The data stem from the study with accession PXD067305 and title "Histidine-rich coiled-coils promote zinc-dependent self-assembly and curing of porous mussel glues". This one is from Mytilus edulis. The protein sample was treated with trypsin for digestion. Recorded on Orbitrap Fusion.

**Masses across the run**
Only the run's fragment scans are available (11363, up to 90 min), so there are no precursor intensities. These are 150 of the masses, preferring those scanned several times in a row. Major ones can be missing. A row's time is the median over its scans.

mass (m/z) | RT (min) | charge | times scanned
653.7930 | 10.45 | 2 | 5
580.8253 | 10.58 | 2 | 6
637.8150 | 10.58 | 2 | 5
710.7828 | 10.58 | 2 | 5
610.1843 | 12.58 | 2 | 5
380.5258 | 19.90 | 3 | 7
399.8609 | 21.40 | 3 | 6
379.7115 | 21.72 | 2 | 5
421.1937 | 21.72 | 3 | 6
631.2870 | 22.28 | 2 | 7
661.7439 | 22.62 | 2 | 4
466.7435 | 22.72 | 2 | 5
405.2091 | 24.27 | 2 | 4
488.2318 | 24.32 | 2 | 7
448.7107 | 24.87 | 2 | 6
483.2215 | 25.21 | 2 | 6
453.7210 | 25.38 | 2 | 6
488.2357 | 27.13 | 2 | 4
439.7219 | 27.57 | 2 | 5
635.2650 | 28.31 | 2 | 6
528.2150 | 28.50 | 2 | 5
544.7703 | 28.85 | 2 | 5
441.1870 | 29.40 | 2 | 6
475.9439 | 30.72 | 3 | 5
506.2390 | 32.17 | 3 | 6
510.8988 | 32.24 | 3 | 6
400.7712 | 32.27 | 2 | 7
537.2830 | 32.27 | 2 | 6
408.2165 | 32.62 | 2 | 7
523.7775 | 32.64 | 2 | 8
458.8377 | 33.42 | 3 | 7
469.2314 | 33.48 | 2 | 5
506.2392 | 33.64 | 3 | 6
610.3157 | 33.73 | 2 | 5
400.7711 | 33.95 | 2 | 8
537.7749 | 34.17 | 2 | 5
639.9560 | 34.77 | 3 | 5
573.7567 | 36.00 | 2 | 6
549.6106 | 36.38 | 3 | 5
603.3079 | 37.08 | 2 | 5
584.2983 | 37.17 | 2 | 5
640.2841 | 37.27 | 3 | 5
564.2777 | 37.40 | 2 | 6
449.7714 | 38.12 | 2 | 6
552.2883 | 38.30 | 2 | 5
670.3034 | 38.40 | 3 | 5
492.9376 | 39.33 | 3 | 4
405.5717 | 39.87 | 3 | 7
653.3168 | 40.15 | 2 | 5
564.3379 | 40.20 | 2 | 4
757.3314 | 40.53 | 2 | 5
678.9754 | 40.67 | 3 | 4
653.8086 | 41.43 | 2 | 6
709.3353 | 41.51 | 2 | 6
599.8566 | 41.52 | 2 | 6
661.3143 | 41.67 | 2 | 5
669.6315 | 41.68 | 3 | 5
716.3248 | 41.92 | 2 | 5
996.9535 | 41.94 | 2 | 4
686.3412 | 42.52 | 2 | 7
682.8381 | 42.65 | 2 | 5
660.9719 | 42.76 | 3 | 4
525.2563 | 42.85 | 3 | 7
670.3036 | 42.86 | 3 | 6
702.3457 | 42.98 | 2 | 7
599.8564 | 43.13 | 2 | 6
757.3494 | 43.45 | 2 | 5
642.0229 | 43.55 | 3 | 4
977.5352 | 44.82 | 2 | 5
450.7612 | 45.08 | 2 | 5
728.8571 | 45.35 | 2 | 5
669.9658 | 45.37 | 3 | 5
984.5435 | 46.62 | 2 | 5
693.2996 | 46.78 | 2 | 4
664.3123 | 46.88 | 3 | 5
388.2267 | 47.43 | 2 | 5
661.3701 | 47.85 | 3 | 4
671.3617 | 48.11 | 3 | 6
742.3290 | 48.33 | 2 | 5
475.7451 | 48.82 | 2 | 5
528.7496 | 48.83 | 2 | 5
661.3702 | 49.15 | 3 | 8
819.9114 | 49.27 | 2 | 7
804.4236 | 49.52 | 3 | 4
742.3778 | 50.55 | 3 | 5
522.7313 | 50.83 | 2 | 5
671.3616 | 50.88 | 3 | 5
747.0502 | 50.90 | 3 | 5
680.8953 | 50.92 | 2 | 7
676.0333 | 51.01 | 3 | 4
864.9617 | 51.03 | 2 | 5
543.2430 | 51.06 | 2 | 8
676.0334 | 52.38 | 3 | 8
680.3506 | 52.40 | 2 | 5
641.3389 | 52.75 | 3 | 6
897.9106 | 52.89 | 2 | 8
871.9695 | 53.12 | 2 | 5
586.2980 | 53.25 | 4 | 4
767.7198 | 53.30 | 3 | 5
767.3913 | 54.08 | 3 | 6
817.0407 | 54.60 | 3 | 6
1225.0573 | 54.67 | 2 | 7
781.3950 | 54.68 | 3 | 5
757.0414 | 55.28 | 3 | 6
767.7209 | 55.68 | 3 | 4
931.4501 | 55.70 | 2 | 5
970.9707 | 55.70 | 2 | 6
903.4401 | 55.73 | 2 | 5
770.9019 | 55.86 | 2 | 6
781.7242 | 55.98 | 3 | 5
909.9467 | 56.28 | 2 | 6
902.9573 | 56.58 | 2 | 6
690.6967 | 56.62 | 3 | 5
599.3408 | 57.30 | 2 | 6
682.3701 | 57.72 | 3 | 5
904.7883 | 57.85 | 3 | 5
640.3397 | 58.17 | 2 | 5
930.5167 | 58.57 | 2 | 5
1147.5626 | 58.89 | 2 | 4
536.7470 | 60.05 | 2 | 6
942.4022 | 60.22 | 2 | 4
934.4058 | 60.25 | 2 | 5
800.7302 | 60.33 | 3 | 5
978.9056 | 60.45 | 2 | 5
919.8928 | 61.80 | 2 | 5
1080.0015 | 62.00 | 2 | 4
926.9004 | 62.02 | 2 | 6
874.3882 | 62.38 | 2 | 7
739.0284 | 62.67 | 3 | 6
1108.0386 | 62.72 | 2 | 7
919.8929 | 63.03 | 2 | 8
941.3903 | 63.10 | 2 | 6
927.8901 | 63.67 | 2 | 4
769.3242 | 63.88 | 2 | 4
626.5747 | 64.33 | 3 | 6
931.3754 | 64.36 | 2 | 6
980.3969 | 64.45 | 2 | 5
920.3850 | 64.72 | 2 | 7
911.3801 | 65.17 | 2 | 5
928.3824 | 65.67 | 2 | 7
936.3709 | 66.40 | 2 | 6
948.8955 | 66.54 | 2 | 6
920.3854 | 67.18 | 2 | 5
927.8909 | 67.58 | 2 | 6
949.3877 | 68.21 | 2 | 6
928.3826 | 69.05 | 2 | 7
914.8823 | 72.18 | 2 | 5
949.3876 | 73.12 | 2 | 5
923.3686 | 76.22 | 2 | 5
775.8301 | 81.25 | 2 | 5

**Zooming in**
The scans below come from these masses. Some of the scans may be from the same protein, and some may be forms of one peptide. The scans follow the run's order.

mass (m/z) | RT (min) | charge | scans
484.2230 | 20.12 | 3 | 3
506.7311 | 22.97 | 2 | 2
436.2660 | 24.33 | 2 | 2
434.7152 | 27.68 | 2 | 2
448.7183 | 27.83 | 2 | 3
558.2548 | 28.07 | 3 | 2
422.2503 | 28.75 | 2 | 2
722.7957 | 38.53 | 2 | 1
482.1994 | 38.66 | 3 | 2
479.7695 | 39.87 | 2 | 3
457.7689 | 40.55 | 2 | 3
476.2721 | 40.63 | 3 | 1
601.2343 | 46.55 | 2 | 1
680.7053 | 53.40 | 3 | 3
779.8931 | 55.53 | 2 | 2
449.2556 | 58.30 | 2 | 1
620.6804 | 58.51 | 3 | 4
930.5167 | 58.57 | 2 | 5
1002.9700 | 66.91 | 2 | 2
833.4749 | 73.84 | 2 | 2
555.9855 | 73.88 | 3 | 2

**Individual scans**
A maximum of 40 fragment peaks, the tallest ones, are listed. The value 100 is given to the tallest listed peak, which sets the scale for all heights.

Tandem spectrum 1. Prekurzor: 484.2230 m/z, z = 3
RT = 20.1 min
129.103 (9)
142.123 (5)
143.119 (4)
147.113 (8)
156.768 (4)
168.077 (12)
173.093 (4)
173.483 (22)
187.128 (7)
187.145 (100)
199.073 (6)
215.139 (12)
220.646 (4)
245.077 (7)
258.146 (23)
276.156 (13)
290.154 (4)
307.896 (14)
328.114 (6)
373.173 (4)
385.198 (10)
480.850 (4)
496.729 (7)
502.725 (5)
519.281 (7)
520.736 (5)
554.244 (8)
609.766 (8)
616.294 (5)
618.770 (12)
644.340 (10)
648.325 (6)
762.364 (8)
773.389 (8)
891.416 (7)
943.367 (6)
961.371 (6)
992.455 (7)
Hits: {"TIEDTENEKDEK": "confident, 99%"}
Source protein: MUR3 (MEDL_36283, A0A8S3SX75)
Identified fragments: 129.103 = y(1)-H2O, 147.113 = y(1), 187.145 = a(2), 215.139 = b(2), 245.077 = ED internal, 258.146 = y(2)-H2O, 276.156 = y(2), 373.173 = y(3)-H2O, 496.729 = y(8)^2+, 519.281 = y(4), 554.244 = y(9)^2+, 609.766 = y(10)-H2O^2+, 618.770 = y(10)^2+, 648.325 = y(5), 762.364 = y(6), 992.455 = y(8)

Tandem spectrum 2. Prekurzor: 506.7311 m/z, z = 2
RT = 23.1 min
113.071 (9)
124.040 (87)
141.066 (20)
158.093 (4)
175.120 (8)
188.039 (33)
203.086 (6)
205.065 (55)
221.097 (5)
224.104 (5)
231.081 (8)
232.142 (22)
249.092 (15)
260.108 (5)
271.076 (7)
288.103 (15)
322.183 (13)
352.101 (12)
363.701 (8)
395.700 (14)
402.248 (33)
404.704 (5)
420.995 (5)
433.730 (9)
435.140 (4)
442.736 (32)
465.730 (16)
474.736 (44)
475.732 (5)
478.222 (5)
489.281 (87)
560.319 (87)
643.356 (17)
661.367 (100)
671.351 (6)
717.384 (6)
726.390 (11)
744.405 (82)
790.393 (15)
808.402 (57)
Hits: {"GM[Oxidation]M[Oxidation]TASGLGR": "confident, 99%"}
Source protein: MUR3 (MEDL_36283, A0A8S3SX75)
Identified fragments: 141.066 = b(2)-CH4SO, 158.093 = y(1)-NH3, 175.120 = y(1), 205.065 = b(2), 221.097 = M[Oxidation]T-CO internal, 231.081 = M[Oxidation]T-H2O internal, 232.142 = y(2), 249.092 = M[Oxidation]T internal, 288.103 = b(3)-CH4SO, 322.183 = y(7)-H2O^2+, 352.101 = b(3), 395.700 = y(8)-H2O^2+, 402.248 = y(4), 404.704 = y(8)^2+, 435.140 = b(4)-H2O, 474.736 = p-CH4SO^2+, 478.222 = y(9)^2+, 489.281 = y(5), 560.319 = y(6), 643.356 = y(7)-H2O, 661.367 = y(7), 744.405 = y(8)-CH4SO, 790.393 = y(8)-H2O, 808.402 = y(8)

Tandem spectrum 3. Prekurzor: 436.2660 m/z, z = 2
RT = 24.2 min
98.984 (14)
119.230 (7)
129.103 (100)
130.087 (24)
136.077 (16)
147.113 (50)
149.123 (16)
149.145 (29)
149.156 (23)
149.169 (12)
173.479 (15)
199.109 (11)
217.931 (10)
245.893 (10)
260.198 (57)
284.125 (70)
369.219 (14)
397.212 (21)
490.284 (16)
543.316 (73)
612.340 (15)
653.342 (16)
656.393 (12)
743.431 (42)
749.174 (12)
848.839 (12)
Hits: {"KSLPADLK": "confident, 99%"}
Source protein: MUR3 (MEDL_36283, A0A8S3SX75)
Identified fragments: 129.103 = y(1)-H2O, 130.087 = y(1)-NH3, 147.113 = y(1), 199.109 = b(2)-NH3, 260.198 = y(2), 284.125 = PAD internal, 397.212 = LPAD internal, 543.316 = y(5), 612.340 = b(6), 656.393 = y(6), 743.431 = y(7)

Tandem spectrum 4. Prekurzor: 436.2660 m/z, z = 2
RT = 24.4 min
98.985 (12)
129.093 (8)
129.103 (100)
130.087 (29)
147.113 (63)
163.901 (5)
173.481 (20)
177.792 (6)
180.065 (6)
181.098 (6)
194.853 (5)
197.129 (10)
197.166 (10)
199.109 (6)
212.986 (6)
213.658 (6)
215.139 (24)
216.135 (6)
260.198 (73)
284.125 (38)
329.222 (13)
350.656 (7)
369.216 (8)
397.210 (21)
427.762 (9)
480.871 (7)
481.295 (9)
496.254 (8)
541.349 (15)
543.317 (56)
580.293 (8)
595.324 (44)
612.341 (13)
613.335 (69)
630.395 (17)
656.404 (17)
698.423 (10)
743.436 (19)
The same precursor as scan 3 and at about the same time. The peaks in common include scan 3's b(6), y(1), y(2), y(5), y(6) and y(7).
Hits: {"KSLPADLK": "confident, 99%"}
Source protein: MUR3 (MEDL_36283, A0A8S3SX75)
Identified fragments: 129.103 = y(1)-H2O, 130.087 = y(1)-NH3, 147.113 = y(1), 199.109 = b(2)-NH3, 216.135 = b(2), 260.198 = y(2), 284.125 = PAD internal, 329.222 = b(3), 369.216 = SLPA internal, 397.210 = LPAD internal, 427.762 = p-NH3^2+, 543.317 = y(5), 612.341 = b(6), 656.404 = y(6), 743.436 = y(7)

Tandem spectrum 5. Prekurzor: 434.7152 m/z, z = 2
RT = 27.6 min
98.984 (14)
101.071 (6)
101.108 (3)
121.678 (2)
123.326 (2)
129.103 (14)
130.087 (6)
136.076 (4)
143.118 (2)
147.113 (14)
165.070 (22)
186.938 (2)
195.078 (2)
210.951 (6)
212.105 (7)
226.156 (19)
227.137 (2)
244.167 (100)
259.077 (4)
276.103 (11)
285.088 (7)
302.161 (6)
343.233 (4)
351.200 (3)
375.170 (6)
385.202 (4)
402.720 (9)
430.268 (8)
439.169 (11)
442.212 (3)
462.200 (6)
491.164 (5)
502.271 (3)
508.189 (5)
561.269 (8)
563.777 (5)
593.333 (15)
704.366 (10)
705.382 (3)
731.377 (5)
Hits: {"M[Oxidation]QYSVPK": "confident, 99%"}
Source protein: MUR3 (MEDL_36283, A0A8S3SX75)
Identified fragments: 101.071 = imm Q, 101.108 = imm K, 129.103 = y(1)-H2O, 130.087 = y(1)-NH3, 136.076 = imm Y, 147.113 = y(1), 212.105 = b(2)-CH4SO, 226.156 = y(2)-H2O, 244.167 = y(2), 259.077 = b(2)-NH3, 276.103 = b(2), 343.233 = y(3), 375.170 = b(3)-CH4SO, 402.720 = p-CH4SO^2+, 430.268 = y(4), 439.169 = b(3), 462.200 = b(4)-CH4SO, 508.189 = b(4)-H2O, 561.269 = b(5)-CH4SO, 593.333 = y(5), 704.366 = y(6)-NH3

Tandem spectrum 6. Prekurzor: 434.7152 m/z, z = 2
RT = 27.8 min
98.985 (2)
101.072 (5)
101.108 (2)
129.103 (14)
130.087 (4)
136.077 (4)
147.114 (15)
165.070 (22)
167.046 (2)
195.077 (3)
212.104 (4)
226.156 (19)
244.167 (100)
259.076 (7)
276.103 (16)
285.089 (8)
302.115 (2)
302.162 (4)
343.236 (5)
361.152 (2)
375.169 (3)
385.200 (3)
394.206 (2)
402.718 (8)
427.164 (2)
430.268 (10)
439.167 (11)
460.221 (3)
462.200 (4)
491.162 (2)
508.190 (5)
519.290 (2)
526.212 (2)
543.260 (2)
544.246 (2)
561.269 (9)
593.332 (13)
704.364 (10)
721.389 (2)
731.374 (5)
The same precursor as scan 5 and at about the same time. The peaks in common include that scan's b(2), b(3), y(1), y(2), y(3), y(4) and y(5).
Hits: {"M[Oxidation]QYSVPK": "confident, 99%"}
Source protein: MUR3 (MEDL_36283, A0A8S3SX75)
Identified fragments: 101.072 = imm Q, 101.108 = imm K, 129.103 = y(1)-H2O, 130.087 = y(1)-NH3, 136.077 = imm Y, 147.114 = y(1), 212.104 = b(2)-CH4SO, 226.156 = y(2)-H2O, 244.167 = y(2), 259.076 = b(2)-NH3, 276.103 = b(2), 343.236 = y(3), 375.169 = b(3)-CH4SO, 402.718 = p-CH4SO^2+, 430.268 = y(4), 439.167 = b(3), 462.200 = b(4)-CH4SO, 508.190 = b(4)-H2O, 561.269 = b(5)-CH4SO, 593.332 = y(5), 704.364 = y(6)-NH3, 721.389 = y(6)

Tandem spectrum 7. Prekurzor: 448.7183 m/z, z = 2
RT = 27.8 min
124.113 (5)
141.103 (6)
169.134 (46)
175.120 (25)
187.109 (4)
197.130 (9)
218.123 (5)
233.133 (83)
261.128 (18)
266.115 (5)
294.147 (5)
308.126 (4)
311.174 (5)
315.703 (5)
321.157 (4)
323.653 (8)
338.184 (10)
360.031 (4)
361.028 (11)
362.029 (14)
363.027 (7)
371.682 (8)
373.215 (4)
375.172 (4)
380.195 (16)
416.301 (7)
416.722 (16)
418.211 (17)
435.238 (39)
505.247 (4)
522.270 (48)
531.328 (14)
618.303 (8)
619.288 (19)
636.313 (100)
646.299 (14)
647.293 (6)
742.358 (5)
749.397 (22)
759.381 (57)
Hits: {"M[Oxidation]LNSPYR": "confident, 99%"}
Source protein: MUR3 (MEDL_36283, A0A8S3SX75)
Identified fragments: 175.120 = y(1), 197.130 = b(2)-CH4SO, 233.133 = a(2), 261.128 = b(2), 311.174 = b(3)-CH4SO, 321.157 = y(2)-NH3, 338.184 = y(2), 375.172 = b(3), 416.722 = p-CH4SO^2+, 418.211 = y(3)-NH3, 435.238 = y(3), 505.247 = y(4)-NH3, 522.270 = y(4), 618.303 = y(5)-H2O, 619.288 = y(5)-NH3, 636.313 = y(5), 749.397 = y(6)

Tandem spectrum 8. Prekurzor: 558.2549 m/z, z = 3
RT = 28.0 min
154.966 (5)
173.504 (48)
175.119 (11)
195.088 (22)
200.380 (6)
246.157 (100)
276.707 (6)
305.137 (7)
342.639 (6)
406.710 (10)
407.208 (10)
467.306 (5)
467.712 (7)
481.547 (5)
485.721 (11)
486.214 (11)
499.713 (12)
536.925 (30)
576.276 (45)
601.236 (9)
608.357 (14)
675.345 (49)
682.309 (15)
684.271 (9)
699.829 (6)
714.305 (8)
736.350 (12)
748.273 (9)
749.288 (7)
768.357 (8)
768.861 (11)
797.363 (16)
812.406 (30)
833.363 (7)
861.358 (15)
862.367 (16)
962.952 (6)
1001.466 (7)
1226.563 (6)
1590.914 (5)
Hits: {"HGQYDM[Oxidation]IHVNTDAR": "confident, 99%"}
Source protein: MUR3 (MEDL_36283, A0A8S3SX75)
Identified fragments: 175.119 = y(1), 195.088 = b(2), 246.157 = y(2), 305.137 = b(3)-H2O, 406.710 = y(7)^2+, 486.214 = b(4), 499.713 = b(8)^2+, 536.925 = p-CH4SO^3+, 576.276 = y(5), 601.236 = b(5), 675.345 = y(6), 714.305 = b(12)^2+, 736.350 = y(13)-CH4SO^2+, 748.273 = b(6), 768.357 = y(13)^2+, 768.861 = y(13)^2+ iso1, 797.363 = b(7)-CH4SO, 812.406 = y(7), 833.363 = a(7), 861.358 = b(7), 862.367 = b(7) iso1

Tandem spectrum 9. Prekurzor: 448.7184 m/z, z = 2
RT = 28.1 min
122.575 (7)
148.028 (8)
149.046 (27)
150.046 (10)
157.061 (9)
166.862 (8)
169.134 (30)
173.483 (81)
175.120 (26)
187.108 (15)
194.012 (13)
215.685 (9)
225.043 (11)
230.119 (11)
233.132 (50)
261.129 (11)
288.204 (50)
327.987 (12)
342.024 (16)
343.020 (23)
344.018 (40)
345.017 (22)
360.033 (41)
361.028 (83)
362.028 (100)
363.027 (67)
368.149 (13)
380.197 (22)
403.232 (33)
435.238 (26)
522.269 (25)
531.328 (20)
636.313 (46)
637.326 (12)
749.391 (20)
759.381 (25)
Same precursor as scan 7 and at about the same time. Shared peaks include scan 7's b(2), y(1), y(3), y(4), y(5) and y(6).
Hits: {"M[Oxidation]LNSPYR": "confident, 99%"}
Source protein: MUR3 (MEDL_36283, A0A8S3SX75)
Identified fragments: 175.120 = y(1), 233.132 = a(2), 261.129 = b(2), 435.238 = y(3), 522.269 = y(4), 636.313 = y(5), 749.391 = y(6)

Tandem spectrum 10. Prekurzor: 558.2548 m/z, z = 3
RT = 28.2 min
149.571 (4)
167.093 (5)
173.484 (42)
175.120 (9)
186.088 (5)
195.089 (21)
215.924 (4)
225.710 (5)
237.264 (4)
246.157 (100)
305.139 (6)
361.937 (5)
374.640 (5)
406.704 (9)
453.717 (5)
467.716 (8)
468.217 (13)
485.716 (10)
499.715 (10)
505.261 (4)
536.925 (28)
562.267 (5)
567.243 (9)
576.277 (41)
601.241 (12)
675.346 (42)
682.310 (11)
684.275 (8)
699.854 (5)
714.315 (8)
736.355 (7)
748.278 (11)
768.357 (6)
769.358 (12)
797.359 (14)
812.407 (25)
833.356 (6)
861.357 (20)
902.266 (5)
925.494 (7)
The same precursor as scan 8 and at about the same time. Recurring here: that scan's b(12)^2+, y(1), y(2), y(5), y(6), y(7), y(7)^2+ and y(13)^2+.
Hits: {"HGQYDM[Oxidation]IHVNTDAR": "confident, 99%"}
Source protein: MUR3 (MEDL_36283, A0A8S3SX75)
Identified fragments: 167.093 = a(2), 175.120 = y(1), 186.088 = GQ internal, 195.089 = b(2), 246.157 = y(2), 305.139 = b(3)-H2O, 374.640 = b(6)^2+, 406.704 = y(7)^2+, 499.715 = b(8)^2+, 536.925 = p-CH4SO^3+, 576.277 = y(5), 601.241 = b(5), 675.346 = y(6), 684.275 = b(6)-CH4SO, 714.315 = b(12)^2+, 736.355 = y(13)-CH4SO^2+, 748.278 = b(6), 768.357 = y(13)^2+, 797.359 = b(7)-CH4SO, 812.407 = y(7), 861.357 = b(7), 925.494 = y(8)

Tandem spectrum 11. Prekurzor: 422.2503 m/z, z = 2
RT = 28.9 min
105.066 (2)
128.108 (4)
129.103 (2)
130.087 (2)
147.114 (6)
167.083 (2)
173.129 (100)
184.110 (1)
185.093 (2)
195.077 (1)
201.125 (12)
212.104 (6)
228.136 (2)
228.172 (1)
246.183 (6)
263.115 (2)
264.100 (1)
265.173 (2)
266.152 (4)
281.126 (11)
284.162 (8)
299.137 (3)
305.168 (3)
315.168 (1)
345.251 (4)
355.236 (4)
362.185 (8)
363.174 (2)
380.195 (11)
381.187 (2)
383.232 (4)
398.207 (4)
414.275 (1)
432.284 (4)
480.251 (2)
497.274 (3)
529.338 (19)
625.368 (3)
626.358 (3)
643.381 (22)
Hits: {"SINPSVVK": "confident, 99%"}
Source protein: MUR3 (MEDL_36283, A0A8S3SX75)
Identified fragments: 129.103 = y(1)-H2O, 130.087 = y(1)-NH3, 147.114 = y(1), 167.083 = PS-H2O internal, 173.129 = a(2), 184.110 = NP-CO internal, 185.093 = PS internal, 201.125 = b(2), 212.104 = NP internal, 228.136 = IN internal, 228.172 = y(2)-H2O, 246.183 = y(2), 265.173 = y(5)^2+, 266.152 = PSV-H2O internal, 281.126 = NPS-H2O internal, 284.162 = PSV internal, 299.137 = NPS internal, 315.168 = b(3), 345.251 = y(3), 383.232 = PSVV internal, 398.207 = NPSV internal, 414.275 = y(4)-H2O, 432.284 = y(4), 529.338 = y(5), 625.368 = y(6)-H2O, 626.358 = y(6)-NH3, 643.381 = y(6)

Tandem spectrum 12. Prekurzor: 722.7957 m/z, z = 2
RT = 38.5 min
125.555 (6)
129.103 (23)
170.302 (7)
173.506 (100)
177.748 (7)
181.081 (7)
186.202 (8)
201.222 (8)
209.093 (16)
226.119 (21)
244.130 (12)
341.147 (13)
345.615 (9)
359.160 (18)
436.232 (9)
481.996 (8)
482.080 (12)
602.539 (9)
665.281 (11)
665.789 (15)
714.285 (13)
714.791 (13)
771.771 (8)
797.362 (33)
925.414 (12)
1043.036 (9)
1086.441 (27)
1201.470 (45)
Hits: {"DKDC[Carboxymethyl]QSC[Carboxymethyl]LFNR": "confident, 99%"}
Source protein: MUR3 (MEDL_36283, A0A8S3SX75)
Identified fragments: 226.119 = b(2)-H2O, 244.130 = b(2), 341.147 = b(3)-H2O, 359.160 = b(3), 436.232 = y(3), 665.281 = y(10)^2+, 665.789 = y(10)^2+ iso1, 714.285 = p-NH3^2+, 714.791 = p-NH3^2+ iso1, 797.362 = y(6), 925.414 = y(7), 1086.441 = y(8), 1201.470 = y(9)

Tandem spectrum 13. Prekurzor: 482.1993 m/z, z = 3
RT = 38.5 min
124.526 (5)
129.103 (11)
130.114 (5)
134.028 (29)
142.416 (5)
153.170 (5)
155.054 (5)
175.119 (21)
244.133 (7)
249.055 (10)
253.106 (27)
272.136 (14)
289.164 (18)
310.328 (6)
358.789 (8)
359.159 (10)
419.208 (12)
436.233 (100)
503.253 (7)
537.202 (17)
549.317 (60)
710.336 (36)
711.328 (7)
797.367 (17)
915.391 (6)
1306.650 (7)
The same neutral mass as scan 12, at another charge and at about the same time. Shared peaks include scan 12's b(2), b(3), y(3) and y(6).
Hits: {"DKDC[Carboxymethyl]QSC[Carboxymethyl]LFNR": "confident, 99%"}
Source protein: MUR3 (MEDL_36283, A0A8S3SX75)
Identified fragments: 175.119 = y(1), 244.133 = b(2), 249.055 = SC[Carboxymethyl] internal, 272.136 = y(2)-NH3, 289.164 = y(2), 359.159 = b(3), 419.208 = y(3)-NH3, 436.233 = y(3), 549.317 = y(4), 710.336 = y(5), 797.367 = y(6)

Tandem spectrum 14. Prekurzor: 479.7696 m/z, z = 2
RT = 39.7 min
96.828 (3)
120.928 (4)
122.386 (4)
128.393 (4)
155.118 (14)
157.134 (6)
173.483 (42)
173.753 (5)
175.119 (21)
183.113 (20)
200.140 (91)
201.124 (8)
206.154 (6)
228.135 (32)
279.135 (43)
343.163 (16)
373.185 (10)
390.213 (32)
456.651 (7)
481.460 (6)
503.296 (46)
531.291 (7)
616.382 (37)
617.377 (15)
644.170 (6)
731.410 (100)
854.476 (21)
Hits: {"NLDIISQR": "confident, 99%"}
Source protein: MUR3 (MEDL_36283, A0A8S3SX75)
Identified fragments: 175.119 = y(1), 183.113 = IS-H2O internal, 200.140 = a(2), 201.124 = IS internal, 228.135 = b(2), 343.163 = b(3), 373.185 = y(3)-NH3, 390.213 = y(3), 503.296 = y(4), 616.382 = y(5), 731.410 = y(6)

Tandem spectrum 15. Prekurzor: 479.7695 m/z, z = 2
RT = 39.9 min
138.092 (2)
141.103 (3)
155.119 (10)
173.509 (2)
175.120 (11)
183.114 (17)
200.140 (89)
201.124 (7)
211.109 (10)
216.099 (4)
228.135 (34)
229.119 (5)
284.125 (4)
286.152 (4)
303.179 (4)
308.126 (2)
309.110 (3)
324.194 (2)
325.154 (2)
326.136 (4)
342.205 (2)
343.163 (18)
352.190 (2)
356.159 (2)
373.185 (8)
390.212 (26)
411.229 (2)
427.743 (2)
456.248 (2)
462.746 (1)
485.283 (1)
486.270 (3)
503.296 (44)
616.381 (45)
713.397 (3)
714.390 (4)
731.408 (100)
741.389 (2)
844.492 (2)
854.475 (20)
Same precursor as scan 14 and at about the same time. Recurring here: that scan's b(2), b(3), y(1), y(3), y(4), y(5) and y(6).
Hits: {"NLDIISQR": "confident, 99%"}
Source protein: MUR3 (MEDL_36283, A0A8S3SX75)
Identified fragments: 175.120 = y(1), 183.114 = IS-H2O internal, 200.140 = a(2), 201.124 = IS internal, 211.109 = b(2)-NH3, 216.099 = SQ internal, 228.135 = b(2), 229.119 = LD internal, 286.152 = y(2)-NH3, 303.179 = y(2), 325.154 = b(3)-H2O, 326.136 = b(3)-NH3, 342.205 = LDI internal, 343.163 = b(3), 373.185 = y(3)-NH3, 390.212 = y(3), 456.248 = b(4), 485.283 = y(4)-H2O, 486.270 = y(4)-NH3, 503.296 = y(4), 616.381 = y(5), 713.397 = y(6)-H2O, 731.408 = y(6), 844.492 = y(7)

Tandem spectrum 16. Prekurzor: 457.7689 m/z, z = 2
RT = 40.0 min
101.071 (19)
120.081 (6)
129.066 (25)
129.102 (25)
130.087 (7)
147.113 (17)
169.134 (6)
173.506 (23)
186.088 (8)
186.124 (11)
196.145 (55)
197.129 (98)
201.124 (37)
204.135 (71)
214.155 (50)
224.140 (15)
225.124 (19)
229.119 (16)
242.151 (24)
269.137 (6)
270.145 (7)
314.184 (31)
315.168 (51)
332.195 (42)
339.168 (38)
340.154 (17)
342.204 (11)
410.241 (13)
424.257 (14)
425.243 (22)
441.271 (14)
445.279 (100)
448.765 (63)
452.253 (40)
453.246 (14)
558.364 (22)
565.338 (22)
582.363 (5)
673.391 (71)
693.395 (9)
Hits: {"QIDILQGK": "confident, 99%"}
Source protein: MUR3 (MEDL_36283, A0A8S3SX75)
Identified fragments: 101.071 = a(1), 129.102 = y(1)-H2O, 130.087 = y(1)-NH3, 147.113 = y(1), 186.088 = QG internal, 186.124 = y(2)-H2O, 201.124 = ID-CO internal, 204.135 = y(2), 214.155 = a(2), 224.140 = b(2)-H2O, 225.124 = b(2)-NH3, 229.119 = ID internal, 242.151 = b(2), 314.184 = y(3)-H2O, 315.168 = y(3)-NH3, 332.195 = y(3), 339.168 = b(3)-H2O, 340.154 = b(3)-NH3, 342.204 = IDI internal, 445.279 = y(4), 448.765 = p-H2O^2+, 452.253 = b(4)-H2O, 558.364 = y(5), 565.338 = b(5)-H2O, 673.391 = y(6), 693.395 = b(6)-H2O

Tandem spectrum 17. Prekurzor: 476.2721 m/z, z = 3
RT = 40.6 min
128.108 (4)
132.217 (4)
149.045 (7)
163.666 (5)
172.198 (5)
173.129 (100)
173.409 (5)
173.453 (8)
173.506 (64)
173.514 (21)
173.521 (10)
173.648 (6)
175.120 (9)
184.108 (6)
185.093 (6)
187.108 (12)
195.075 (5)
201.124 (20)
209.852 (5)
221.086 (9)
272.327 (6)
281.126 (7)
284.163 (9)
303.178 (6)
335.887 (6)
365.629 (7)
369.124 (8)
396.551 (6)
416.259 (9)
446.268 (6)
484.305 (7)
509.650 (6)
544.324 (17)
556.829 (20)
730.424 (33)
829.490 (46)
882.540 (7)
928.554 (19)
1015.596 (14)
Compared with scan 11, this peptide measures about 583.31 Da heavier. Shared peaks include that scan's b(2). Moved by the same mass, divided by the ion's charge: that scan's y(1) to 730.424 (y(5) here), y(2) to 829.490 (y(6) here), y(3) to 928.554 (y(7) here), y(4) to 1015.596 (y(8) here), y(5)^2+ to 556.829 (y(9)^2+ here).
Hits: {"SINPSVVK[Carboxymethyl]QLQR": "likely, 75%"}
Source protein: MUR3 (MEDL_36283, A0A8S3SX75), if the peptide is right
Identified fragments: 173.129 = a(2), 175.120 = y(1), 185.093 = PS internal, 187.108 = SV internal, 201.124 = b(2), 284.163 = PSV internal, 303.178 = y(2), 416.259 = y(3), 544.324 = y(4), 556.829 = y(9)^2+, 730.424 = y(5), 829.490 = y(6), 928.554 = y(7), 1015.596 = y(8)

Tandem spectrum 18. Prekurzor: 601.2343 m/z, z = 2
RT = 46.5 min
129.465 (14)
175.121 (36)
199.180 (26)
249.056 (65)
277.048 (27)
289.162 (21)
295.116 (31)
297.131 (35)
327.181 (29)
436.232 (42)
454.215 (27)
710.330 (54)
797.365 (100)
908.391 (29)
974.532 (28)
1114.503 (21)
Relative to scan 13, the neutral mass is about 243.12 Da lighter. Shared peaks include scan 13's y(1), y(2), y(3), y(5) and y(6).
Hits: {"DC[Carboxymethyl]QSC[Carboxymethyl]LFNR": "confident, 99%"}
Source protein: MUR3 (MEDL_36283, A0A8S3SX75)
Identified fragments: 175.121 = y(1), 249.056 = a(2), 277.048 = b(2), 289.162 = y(2), 436.232 = y(3), 454.215 = y(7)-H2O^2+, 710.330 = y(5), 797.365 = y(6), 908.391 = y(7)-NH3

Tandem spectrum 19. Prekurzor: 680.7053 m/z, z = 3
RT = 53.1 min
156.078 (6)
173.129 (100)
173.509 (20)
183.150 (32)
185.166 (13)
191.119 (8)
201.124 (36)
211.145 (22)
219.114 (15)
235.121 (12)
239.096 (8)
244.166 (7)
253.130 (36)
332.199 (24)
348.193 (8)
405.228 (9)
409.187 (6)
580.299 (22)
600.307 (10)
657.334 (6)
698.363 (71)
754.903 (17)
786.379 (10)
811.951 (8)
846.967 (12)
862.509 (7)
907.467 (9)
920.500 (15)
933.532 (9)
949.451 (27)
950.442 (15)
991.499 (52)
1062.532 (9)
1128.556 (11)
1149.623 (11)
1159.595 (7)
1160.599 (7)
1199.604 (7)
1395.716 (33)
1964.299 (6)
Hits: {"TVFALLPVAHPEESTLSTK": "probable, 90%"}
Source protein: MUR3 (MEDL_36283, A0A8S3SX75)
Identified fragments: 173.129 = a(2), 183.150 = LP-CO internal, 191.119 = FA-CO internal, 201.124 = b(2), 211.145 = LP internal, 219.114 = FA internal, 235.121 = HP internal, 332.199 = FAL internal, 348.193 = b(3), 405.228 = PVAH internal, 600.307 = y(11)^2+, 698.363 = y(13)^2+, 754.903 = y(14)^2+, 846.967 = y(16)^2+, 920.500 = y(17)^2+, 991.499 = y(9), 1128.556 = y(10), 1199.604 = y(11), 1395.716 = y(13)

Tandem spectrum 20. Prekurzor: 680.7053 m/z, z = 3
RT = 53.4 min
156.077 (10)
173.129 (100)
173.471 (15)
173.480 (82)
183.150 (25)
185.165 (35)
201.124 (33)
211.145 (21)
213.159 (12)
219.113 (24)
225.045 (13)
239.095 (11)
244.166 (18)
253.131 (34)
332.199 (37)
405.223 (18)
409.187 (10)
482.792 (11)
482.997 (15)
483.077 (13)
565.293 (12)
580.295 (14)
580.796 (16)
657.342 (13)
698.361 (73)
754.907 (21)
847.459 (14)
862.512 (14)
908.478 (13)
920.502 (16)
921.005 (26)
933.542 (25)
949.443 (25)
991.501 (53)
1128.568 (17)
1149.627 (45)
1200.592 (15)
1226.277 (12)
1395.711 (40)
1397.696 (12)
Same precursor as scan 19 and at about the same time. Shared peaks include scan 19's b(2), y(9), y(10), y(13), y(13)^2+, y(14)^2+ and y(17)^2+.
Hits: {"TVFALLPVAHPEESTLSTK": "probable, 90%"}
Source protein: MUR3 (MEDL_36283, A0A8S3SX75)
Identified fragments: 173.129 = a(2), 201.124 = b(2), 332.199 = FAL internal, 698.361 = y(13)^2+, 754.907 = y(14)^2+, 920.502 = y(17)^2+, 921.005 = y(17)^2+ iso1, 991.501 = y(9), 1128.568 = y(10), 1395.711 = y(13)

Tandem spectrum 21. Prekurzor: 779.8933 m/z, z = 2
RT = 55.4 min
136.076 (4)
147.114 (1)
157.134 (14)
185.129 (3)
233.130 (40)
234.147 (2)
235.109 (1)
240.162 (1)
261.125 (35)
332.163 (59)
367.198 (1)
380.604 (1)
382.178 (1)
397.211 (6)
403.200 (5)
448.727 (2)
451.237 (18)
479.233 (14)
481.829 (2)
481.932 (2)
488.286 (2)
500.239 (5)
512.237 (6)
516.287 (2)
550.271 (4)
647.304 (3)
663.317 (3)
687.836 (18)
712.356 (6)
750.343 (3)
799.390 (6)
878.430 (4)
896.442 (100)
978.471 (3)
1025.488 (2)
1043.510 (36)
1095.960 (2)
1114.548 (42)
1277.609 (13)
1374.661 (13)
Hits: {"AIPYAFPSSLDYSK": "confident, 99%"}
Source protein: MUR3 (MEDL_36283, A0A8S3SX75)
Identified fragments: 136.076 = imm Y, 147.114 = y(1), 157.134 = a(2), 185.129 = b(2), 233.130 = PY-CO internal, 234.147 = y(2), 235.109 = YA internal, 261.125 = PY internal, 332.163 = PYA internal, 382.178 = YAF internal, 397.211 = y(3), 403.200 = AFPS internal, 448.727 = y(8)^2+, 479.233 = PYAF internal, 488.286 = a(5), 500.239 = PSSLD internal, 512.237 = y(4), 516.287 = b(5), 663.317 = PYAFPS internal, 687.836 = y(12)^2+, 712.356 = y(6), 799.390 = y(7), 878.430 = y(8)-H2O, 896.442 = y(8), 1043.510 = y(9), 1114.548 = y(10), 1277.609 = y(11), 1374.661 = y(12)

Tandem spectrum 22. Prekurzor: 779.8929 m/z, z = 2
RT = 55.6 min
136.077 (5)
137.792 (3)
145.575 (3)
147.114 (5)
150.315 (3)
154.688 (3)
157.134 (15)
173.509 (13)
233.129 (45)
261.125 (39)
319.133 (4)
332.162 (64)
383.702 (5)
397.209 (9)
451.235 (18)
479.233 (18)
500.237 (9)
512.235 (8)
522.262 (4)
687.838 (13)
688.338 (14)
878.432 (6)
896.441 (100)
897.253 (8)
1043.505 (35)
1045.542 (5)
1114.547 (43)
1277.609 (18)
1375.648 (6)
Same precursor as scan 21 and at about the same time. Shared peaks include scan 21's y(1), y(3), y(4), y(8), y(9), y(10), y(11) and y(12)^2+.
Hits: {"AIPYAFPSSLDYSK": "confident, 99%"}
Source protein: MUR3 (MEDL_36283, A0A8S3SX75)
Identified fragments: 136.077 = imm Y, 147.114 = y(1), 157.134 = a(2), 233.129 = PY-CO internal, 261.125 = PY internal, 332.162 = PYA internal, 397.209 = y(3), 479.233 = PYAF internal, 500.237 = PSSLD internal, 512.235 = y(4), 522.262 = y(9)^2+, 687.838 = y(12)^2+, 688.338 = y(12)^2+ iso1, 878.432 = y(8)-H2O, 896.441 = y(8), 1043.505 = y(9), 1114.547 = y(10), 1277.609 = y(11)

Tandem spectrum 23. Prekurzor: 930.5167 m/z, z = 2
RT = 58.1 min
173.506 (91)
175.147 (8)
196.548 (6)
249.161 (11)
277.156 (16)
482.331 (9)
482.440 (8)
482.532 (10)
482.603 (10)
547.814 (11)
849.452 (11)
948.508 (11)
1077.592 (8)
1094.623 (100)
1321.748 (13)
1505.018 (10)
Hits: {"IYVYNLPPALNENIVK": "possible, 60%"}
Source protein: MUR3 (MEDL_36283, A0A8S3SX75), if the peptide is right
Identified fragments: 249.161 = a(2), 277.156 = b(2), 547.814 = y(10)^2+, 1077.592 = y(10)-NH3, 1094.623 = y(10), 1321.748 = y(12)

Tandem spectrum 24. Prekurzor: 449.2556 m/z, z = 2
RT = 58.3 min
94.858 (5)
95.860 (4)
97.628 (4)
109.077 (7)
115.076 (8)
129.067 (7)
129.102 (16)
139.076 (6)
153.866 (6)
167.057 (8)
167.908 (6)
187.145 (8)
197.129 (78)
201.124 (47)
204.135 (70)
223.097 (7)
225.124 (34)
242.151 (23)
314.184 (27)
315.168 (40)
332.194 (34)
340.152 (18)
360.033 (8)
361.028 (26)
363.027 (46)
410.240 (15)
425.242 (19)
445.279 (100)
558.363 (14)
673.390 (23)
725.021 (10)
Relative to scan 16, the neutral mass is about 17.03 Da lighter. Recurring here: scan 16's y(2), y(3), y(4), y(5) and y(6). Moved by the same mass: scan 16's b(2) to 225.124.
Hits: {"[Gln->pyro-Glu]-QIDILQGK": "confident, 99%"}
Source protein: MUR3 (MEDL_36283, A0A8S3SX75)
Identified fragments: 129.102 = y(1)-H2O, 197.129 = a(2), 204.135 = y(2), 225.124 = b(2), 242.151 = LQ internal, 314.184 = y(3)-H2O, 315.168 = y(3)-NH3, 332.194 = y(3), 340.152 = b(3), 445.279 = y(4), 558.363 = y(5), 673.390 = y(6)

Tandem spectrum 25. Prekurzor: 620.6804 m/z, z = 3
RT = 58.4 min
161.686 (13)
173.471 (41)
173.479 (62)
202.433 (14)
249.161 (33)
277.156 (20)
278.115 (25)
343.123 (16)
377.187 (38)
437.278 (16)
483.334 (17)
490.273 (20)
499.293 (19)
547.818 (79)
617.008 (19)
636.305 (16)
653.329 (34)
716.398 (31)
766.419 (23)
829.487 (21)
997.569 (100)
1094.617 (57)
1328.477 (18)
Hits: {"IYVYNLPPALNENIVK": "probable, 90%"}
Source protein: MUR3 (MEDL_36283, A0A8S3SX75)
Identified fragments: 249.161 = a(2), 277.156 = b(2), 278.115 = YN internal, 377.187 = VYN internal, 490.273 = y(9)-H2O^2+, 499.293 = y(9)^2+, 547.818 = y(10)^2+, 636.305 = b(5)-NH3, 653.329 = b(5), 716.398 = y(6), 766.419 = b(6), 829.487 = y(7), 997.569 = y(9), 1094.617 = y(10)

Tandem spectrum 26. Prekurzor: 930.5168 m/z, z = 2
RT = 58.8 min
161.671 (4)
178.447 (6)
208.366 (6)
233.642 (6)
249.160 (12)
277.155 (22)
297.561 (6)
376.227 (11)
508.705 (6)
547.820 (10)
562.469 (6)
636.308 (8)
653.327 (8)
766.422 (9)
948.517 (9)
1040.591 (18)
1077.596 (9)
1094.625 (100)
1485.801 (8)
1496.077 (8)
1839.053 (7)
Same neutral mass as scan 25, at another charge and at about the same time. The peaks in common include that scan's b(2), b(5), b(6), y(10) and y(10)^2+.
Hits: {"IYVYNLPPALNENIVK": "probable, 90%"}
Source protein: MUR3 (MEDL_36283, A0A8S3SX75)
Identified fragments: 249.160 = a(2), 277.155 = b(2), 376.227 = b(3), 547.820 = y(10)^2+, 636.308 = b(5)-NH3, 653.327 = b(5), 766.422 = b(6), 1077.596 = y(10)-NH3, 1094.625 = y(10)

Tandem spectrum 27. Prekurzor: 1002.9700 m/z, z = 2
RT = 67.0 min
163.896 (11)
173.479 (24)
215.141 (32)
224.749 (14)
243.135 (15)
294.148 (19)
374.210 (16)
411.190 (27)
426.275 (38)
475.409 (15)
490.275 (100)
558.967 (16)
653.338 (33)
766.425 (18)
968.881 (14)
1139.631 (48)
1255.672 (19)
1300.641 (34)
Hits: {"ELADFEC[Carboxymethyl]PYLLYPVM[Oxidation]K": "probable, 90%"}
Source protein: MUR3 (MEDL_36283, A0A8S3SX75)
Identified fragments: 215.141 = a(2), 243.135 = b(2), 294.148 = y(2), 374.210 = PYL internal, 411.190 = b(4)-H2O, 426.275 = y(4)-CH4SO, 490.275 = y(4), 653.338 = y(5), 766.425 = y(6), 1139.631 = y(9), 1300.641 = y(10)

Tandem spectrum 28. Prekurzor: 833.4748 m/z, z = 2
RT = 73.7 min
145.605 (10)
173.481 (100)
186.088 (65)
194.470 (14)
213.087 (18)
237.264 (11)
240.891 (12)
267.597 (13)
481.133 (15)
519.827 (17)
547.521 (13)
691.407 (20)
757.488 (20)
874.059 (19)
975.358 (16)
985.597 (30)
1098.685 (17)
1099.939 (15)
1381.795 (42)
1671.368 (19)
Hits: {"ANVPDAIDIALLELAK": "probable, 90%"}
Source protein: MUR3 (MEDL_36283, A0A8S3SX75)
Identified fragments: 186.088 = b(2), 691.407 = y(13)^2+, 757.488 = y(7), 985.597 = y(9), 1098.685 = y(10), 1381.795 = y(13)

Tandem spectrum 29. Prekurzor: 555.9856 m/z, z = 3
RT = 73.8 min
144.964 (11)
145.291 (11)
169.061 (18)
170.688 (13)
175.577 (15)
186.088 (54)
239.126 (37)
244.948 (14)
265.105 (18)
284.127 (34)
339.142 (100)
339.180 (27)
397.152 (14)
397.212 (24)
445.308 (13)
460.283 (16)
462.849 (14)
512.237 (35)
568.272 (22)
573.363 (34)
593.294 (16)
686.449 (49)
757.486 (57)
Hits: {"ANVPDAIDIALLELAK": "probable, 90%"}
Source protein: MUR3 (MEDL_36283, A0A8S3SX75)
Identified fragments: 169.061 = b(2)-NH3, 186.088 = b(2), 284.127 = PDA internal, 397.212 = PDAI internal, 460.283 = y(4), 512.237 = PDAID internal, 568.272 = b(6), 573.363 = y(5), 686.449 = y(6), 757.486 = y(7)

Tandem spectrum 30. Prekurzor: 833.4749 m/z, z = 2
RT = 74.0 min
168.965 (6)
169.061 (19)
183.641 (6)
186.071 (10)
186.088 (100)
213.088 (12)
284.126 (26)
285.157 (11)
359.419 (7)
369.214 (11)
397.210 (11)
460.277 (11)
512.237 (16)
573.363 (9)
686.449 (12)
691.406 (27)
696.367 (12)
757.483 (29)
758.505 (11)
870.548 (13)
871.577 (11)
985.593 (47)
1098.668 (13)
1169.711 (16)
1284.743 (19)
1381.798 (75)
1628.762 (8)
Same precursor as scan 28 and at about the same time. Recurring here: scan 28's b(2), y(7), y(9), y(13) and y(13)^2+.
Hits: {"ANVPDAIDIALLELAK": "confident, 99%"}
Source protein: MUR3 (MEDL_36283, A0A8S3SX75)
Identified fragments: 169.061 = b(2)-NH3, 186.088 = b(2), 213.088 = PD internal, 284.126 = PDA internal, 285.157 = b(3), 397.210 = PDAI internal, 460.277 = y(4), 512.237 = PDAID internal, 573.363 = y(5), 686.449 = y(6), 691.406 = y(13)^2+, 757.483 = y(7), 985.593 = y(9), 1169.711 = y(11), 1284.743 = y(12), 1381.798 = y(13)

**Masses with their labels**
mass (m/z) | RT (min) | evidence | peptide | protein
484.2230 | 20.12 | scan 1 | TIEDTENEKDEK | MUR3 (A0A8S3SX75)
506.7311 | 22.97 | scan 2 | GM[Oxidation]M[Oxidation]TASGLGR | MUR3 (A0A8S3SX75)
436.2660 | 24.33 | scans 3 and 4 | KSLPADLK | MUR3 (A0A8S3SX75)
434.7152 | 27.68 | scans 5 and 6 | M[Oxidation]QYSVPK | MUR3 (A0A8S3SX75)
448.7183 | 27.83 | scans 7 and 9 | M[Oxidation]LNSPYR | MUR3 (A0A8S3SX75)
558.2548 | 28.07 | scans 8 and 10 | HGQYDM[Oxidation]IHVNTDAR | MUR3 (A0A8S3SX75)
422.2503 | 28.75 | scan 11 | SINPSVVK | MUR3 (A0A8S3SX75)
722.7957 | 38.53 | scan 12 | DKDC[Carboxymethyl]QSC[Carboxymethyl]LFNR | MUR3 (A0A8S3SX75)
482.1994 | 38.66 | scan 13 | DKDC[Carboxymethyl]QSC[Carboxymethyl]LFNR | MUR3 (A0A8S3SX75)
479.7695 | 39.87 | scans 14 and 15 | NLDIISQR | MUR3 (A0A8S3SX75)
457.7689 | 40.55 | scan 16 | QIDILQGK | MUR3 (A0A8S3SX75)
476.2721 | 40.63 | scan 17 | SINPSVVK[Carboxymethyl]QLQR (uncertain) | MUR3 (A0A8S3SX75), if the peptide is right
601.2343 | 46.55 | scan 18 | DC[Carboxymethyl]QSC[Carboxymethyl]LFNR | MUR3 (A0A8S3SX75)
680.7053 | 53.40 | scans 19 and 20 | TVFALLPVAHPEESTLSTK | MUR3 (A0A8S3SX75)
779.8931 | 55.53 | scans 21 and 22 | AIPYAFPSSLDYSK | MUR3 (A0A8S3SX75)
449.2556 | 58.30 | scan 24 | [Gln->pyro-Glu]-QIDILQGK | MUR3 (A0A8S3SX75)
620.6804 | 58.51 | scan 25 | IYVYNLPPALNENIVK | MUR3 (A0A8S3SX75)
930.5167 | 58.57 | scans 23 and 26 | IYVYNLPPALNENIVK | MUR3 (A0A8S3SX75)
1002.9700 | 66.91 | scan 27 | ELADFEC[Carboxymethyl]PYLLYPVM[Oxidation]K | MUR3 (A0A8S3SX75)
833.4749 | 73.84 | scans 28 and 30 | ANVPDAIDIALLELAK | MUR3 (A0A8S3SX75)
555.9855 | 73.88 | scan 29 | ANVPDAIDIALLELAK | MUR3 (A0A8S3SX75)

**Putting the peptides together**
- Scans 1, 2, 3, 4, 5, 6, 7, 8, 9, 10, 11, 12, 13, 14, 15, 16, 18, 19, 20, 21, 22, 24, 25, 26, 27, 28, 29 and 30: 16 peptides of MUR3 (MEDL_36283, A0A8S3SX75). These scans cover residues 131-138, 149-164, 175-184, 213-219, 243-253, 284-299, 355-373, 395-408, 457-470, 477-484, 492-499 and 504-546 of its 550 residues. Scans 17 and 23 may belong here too.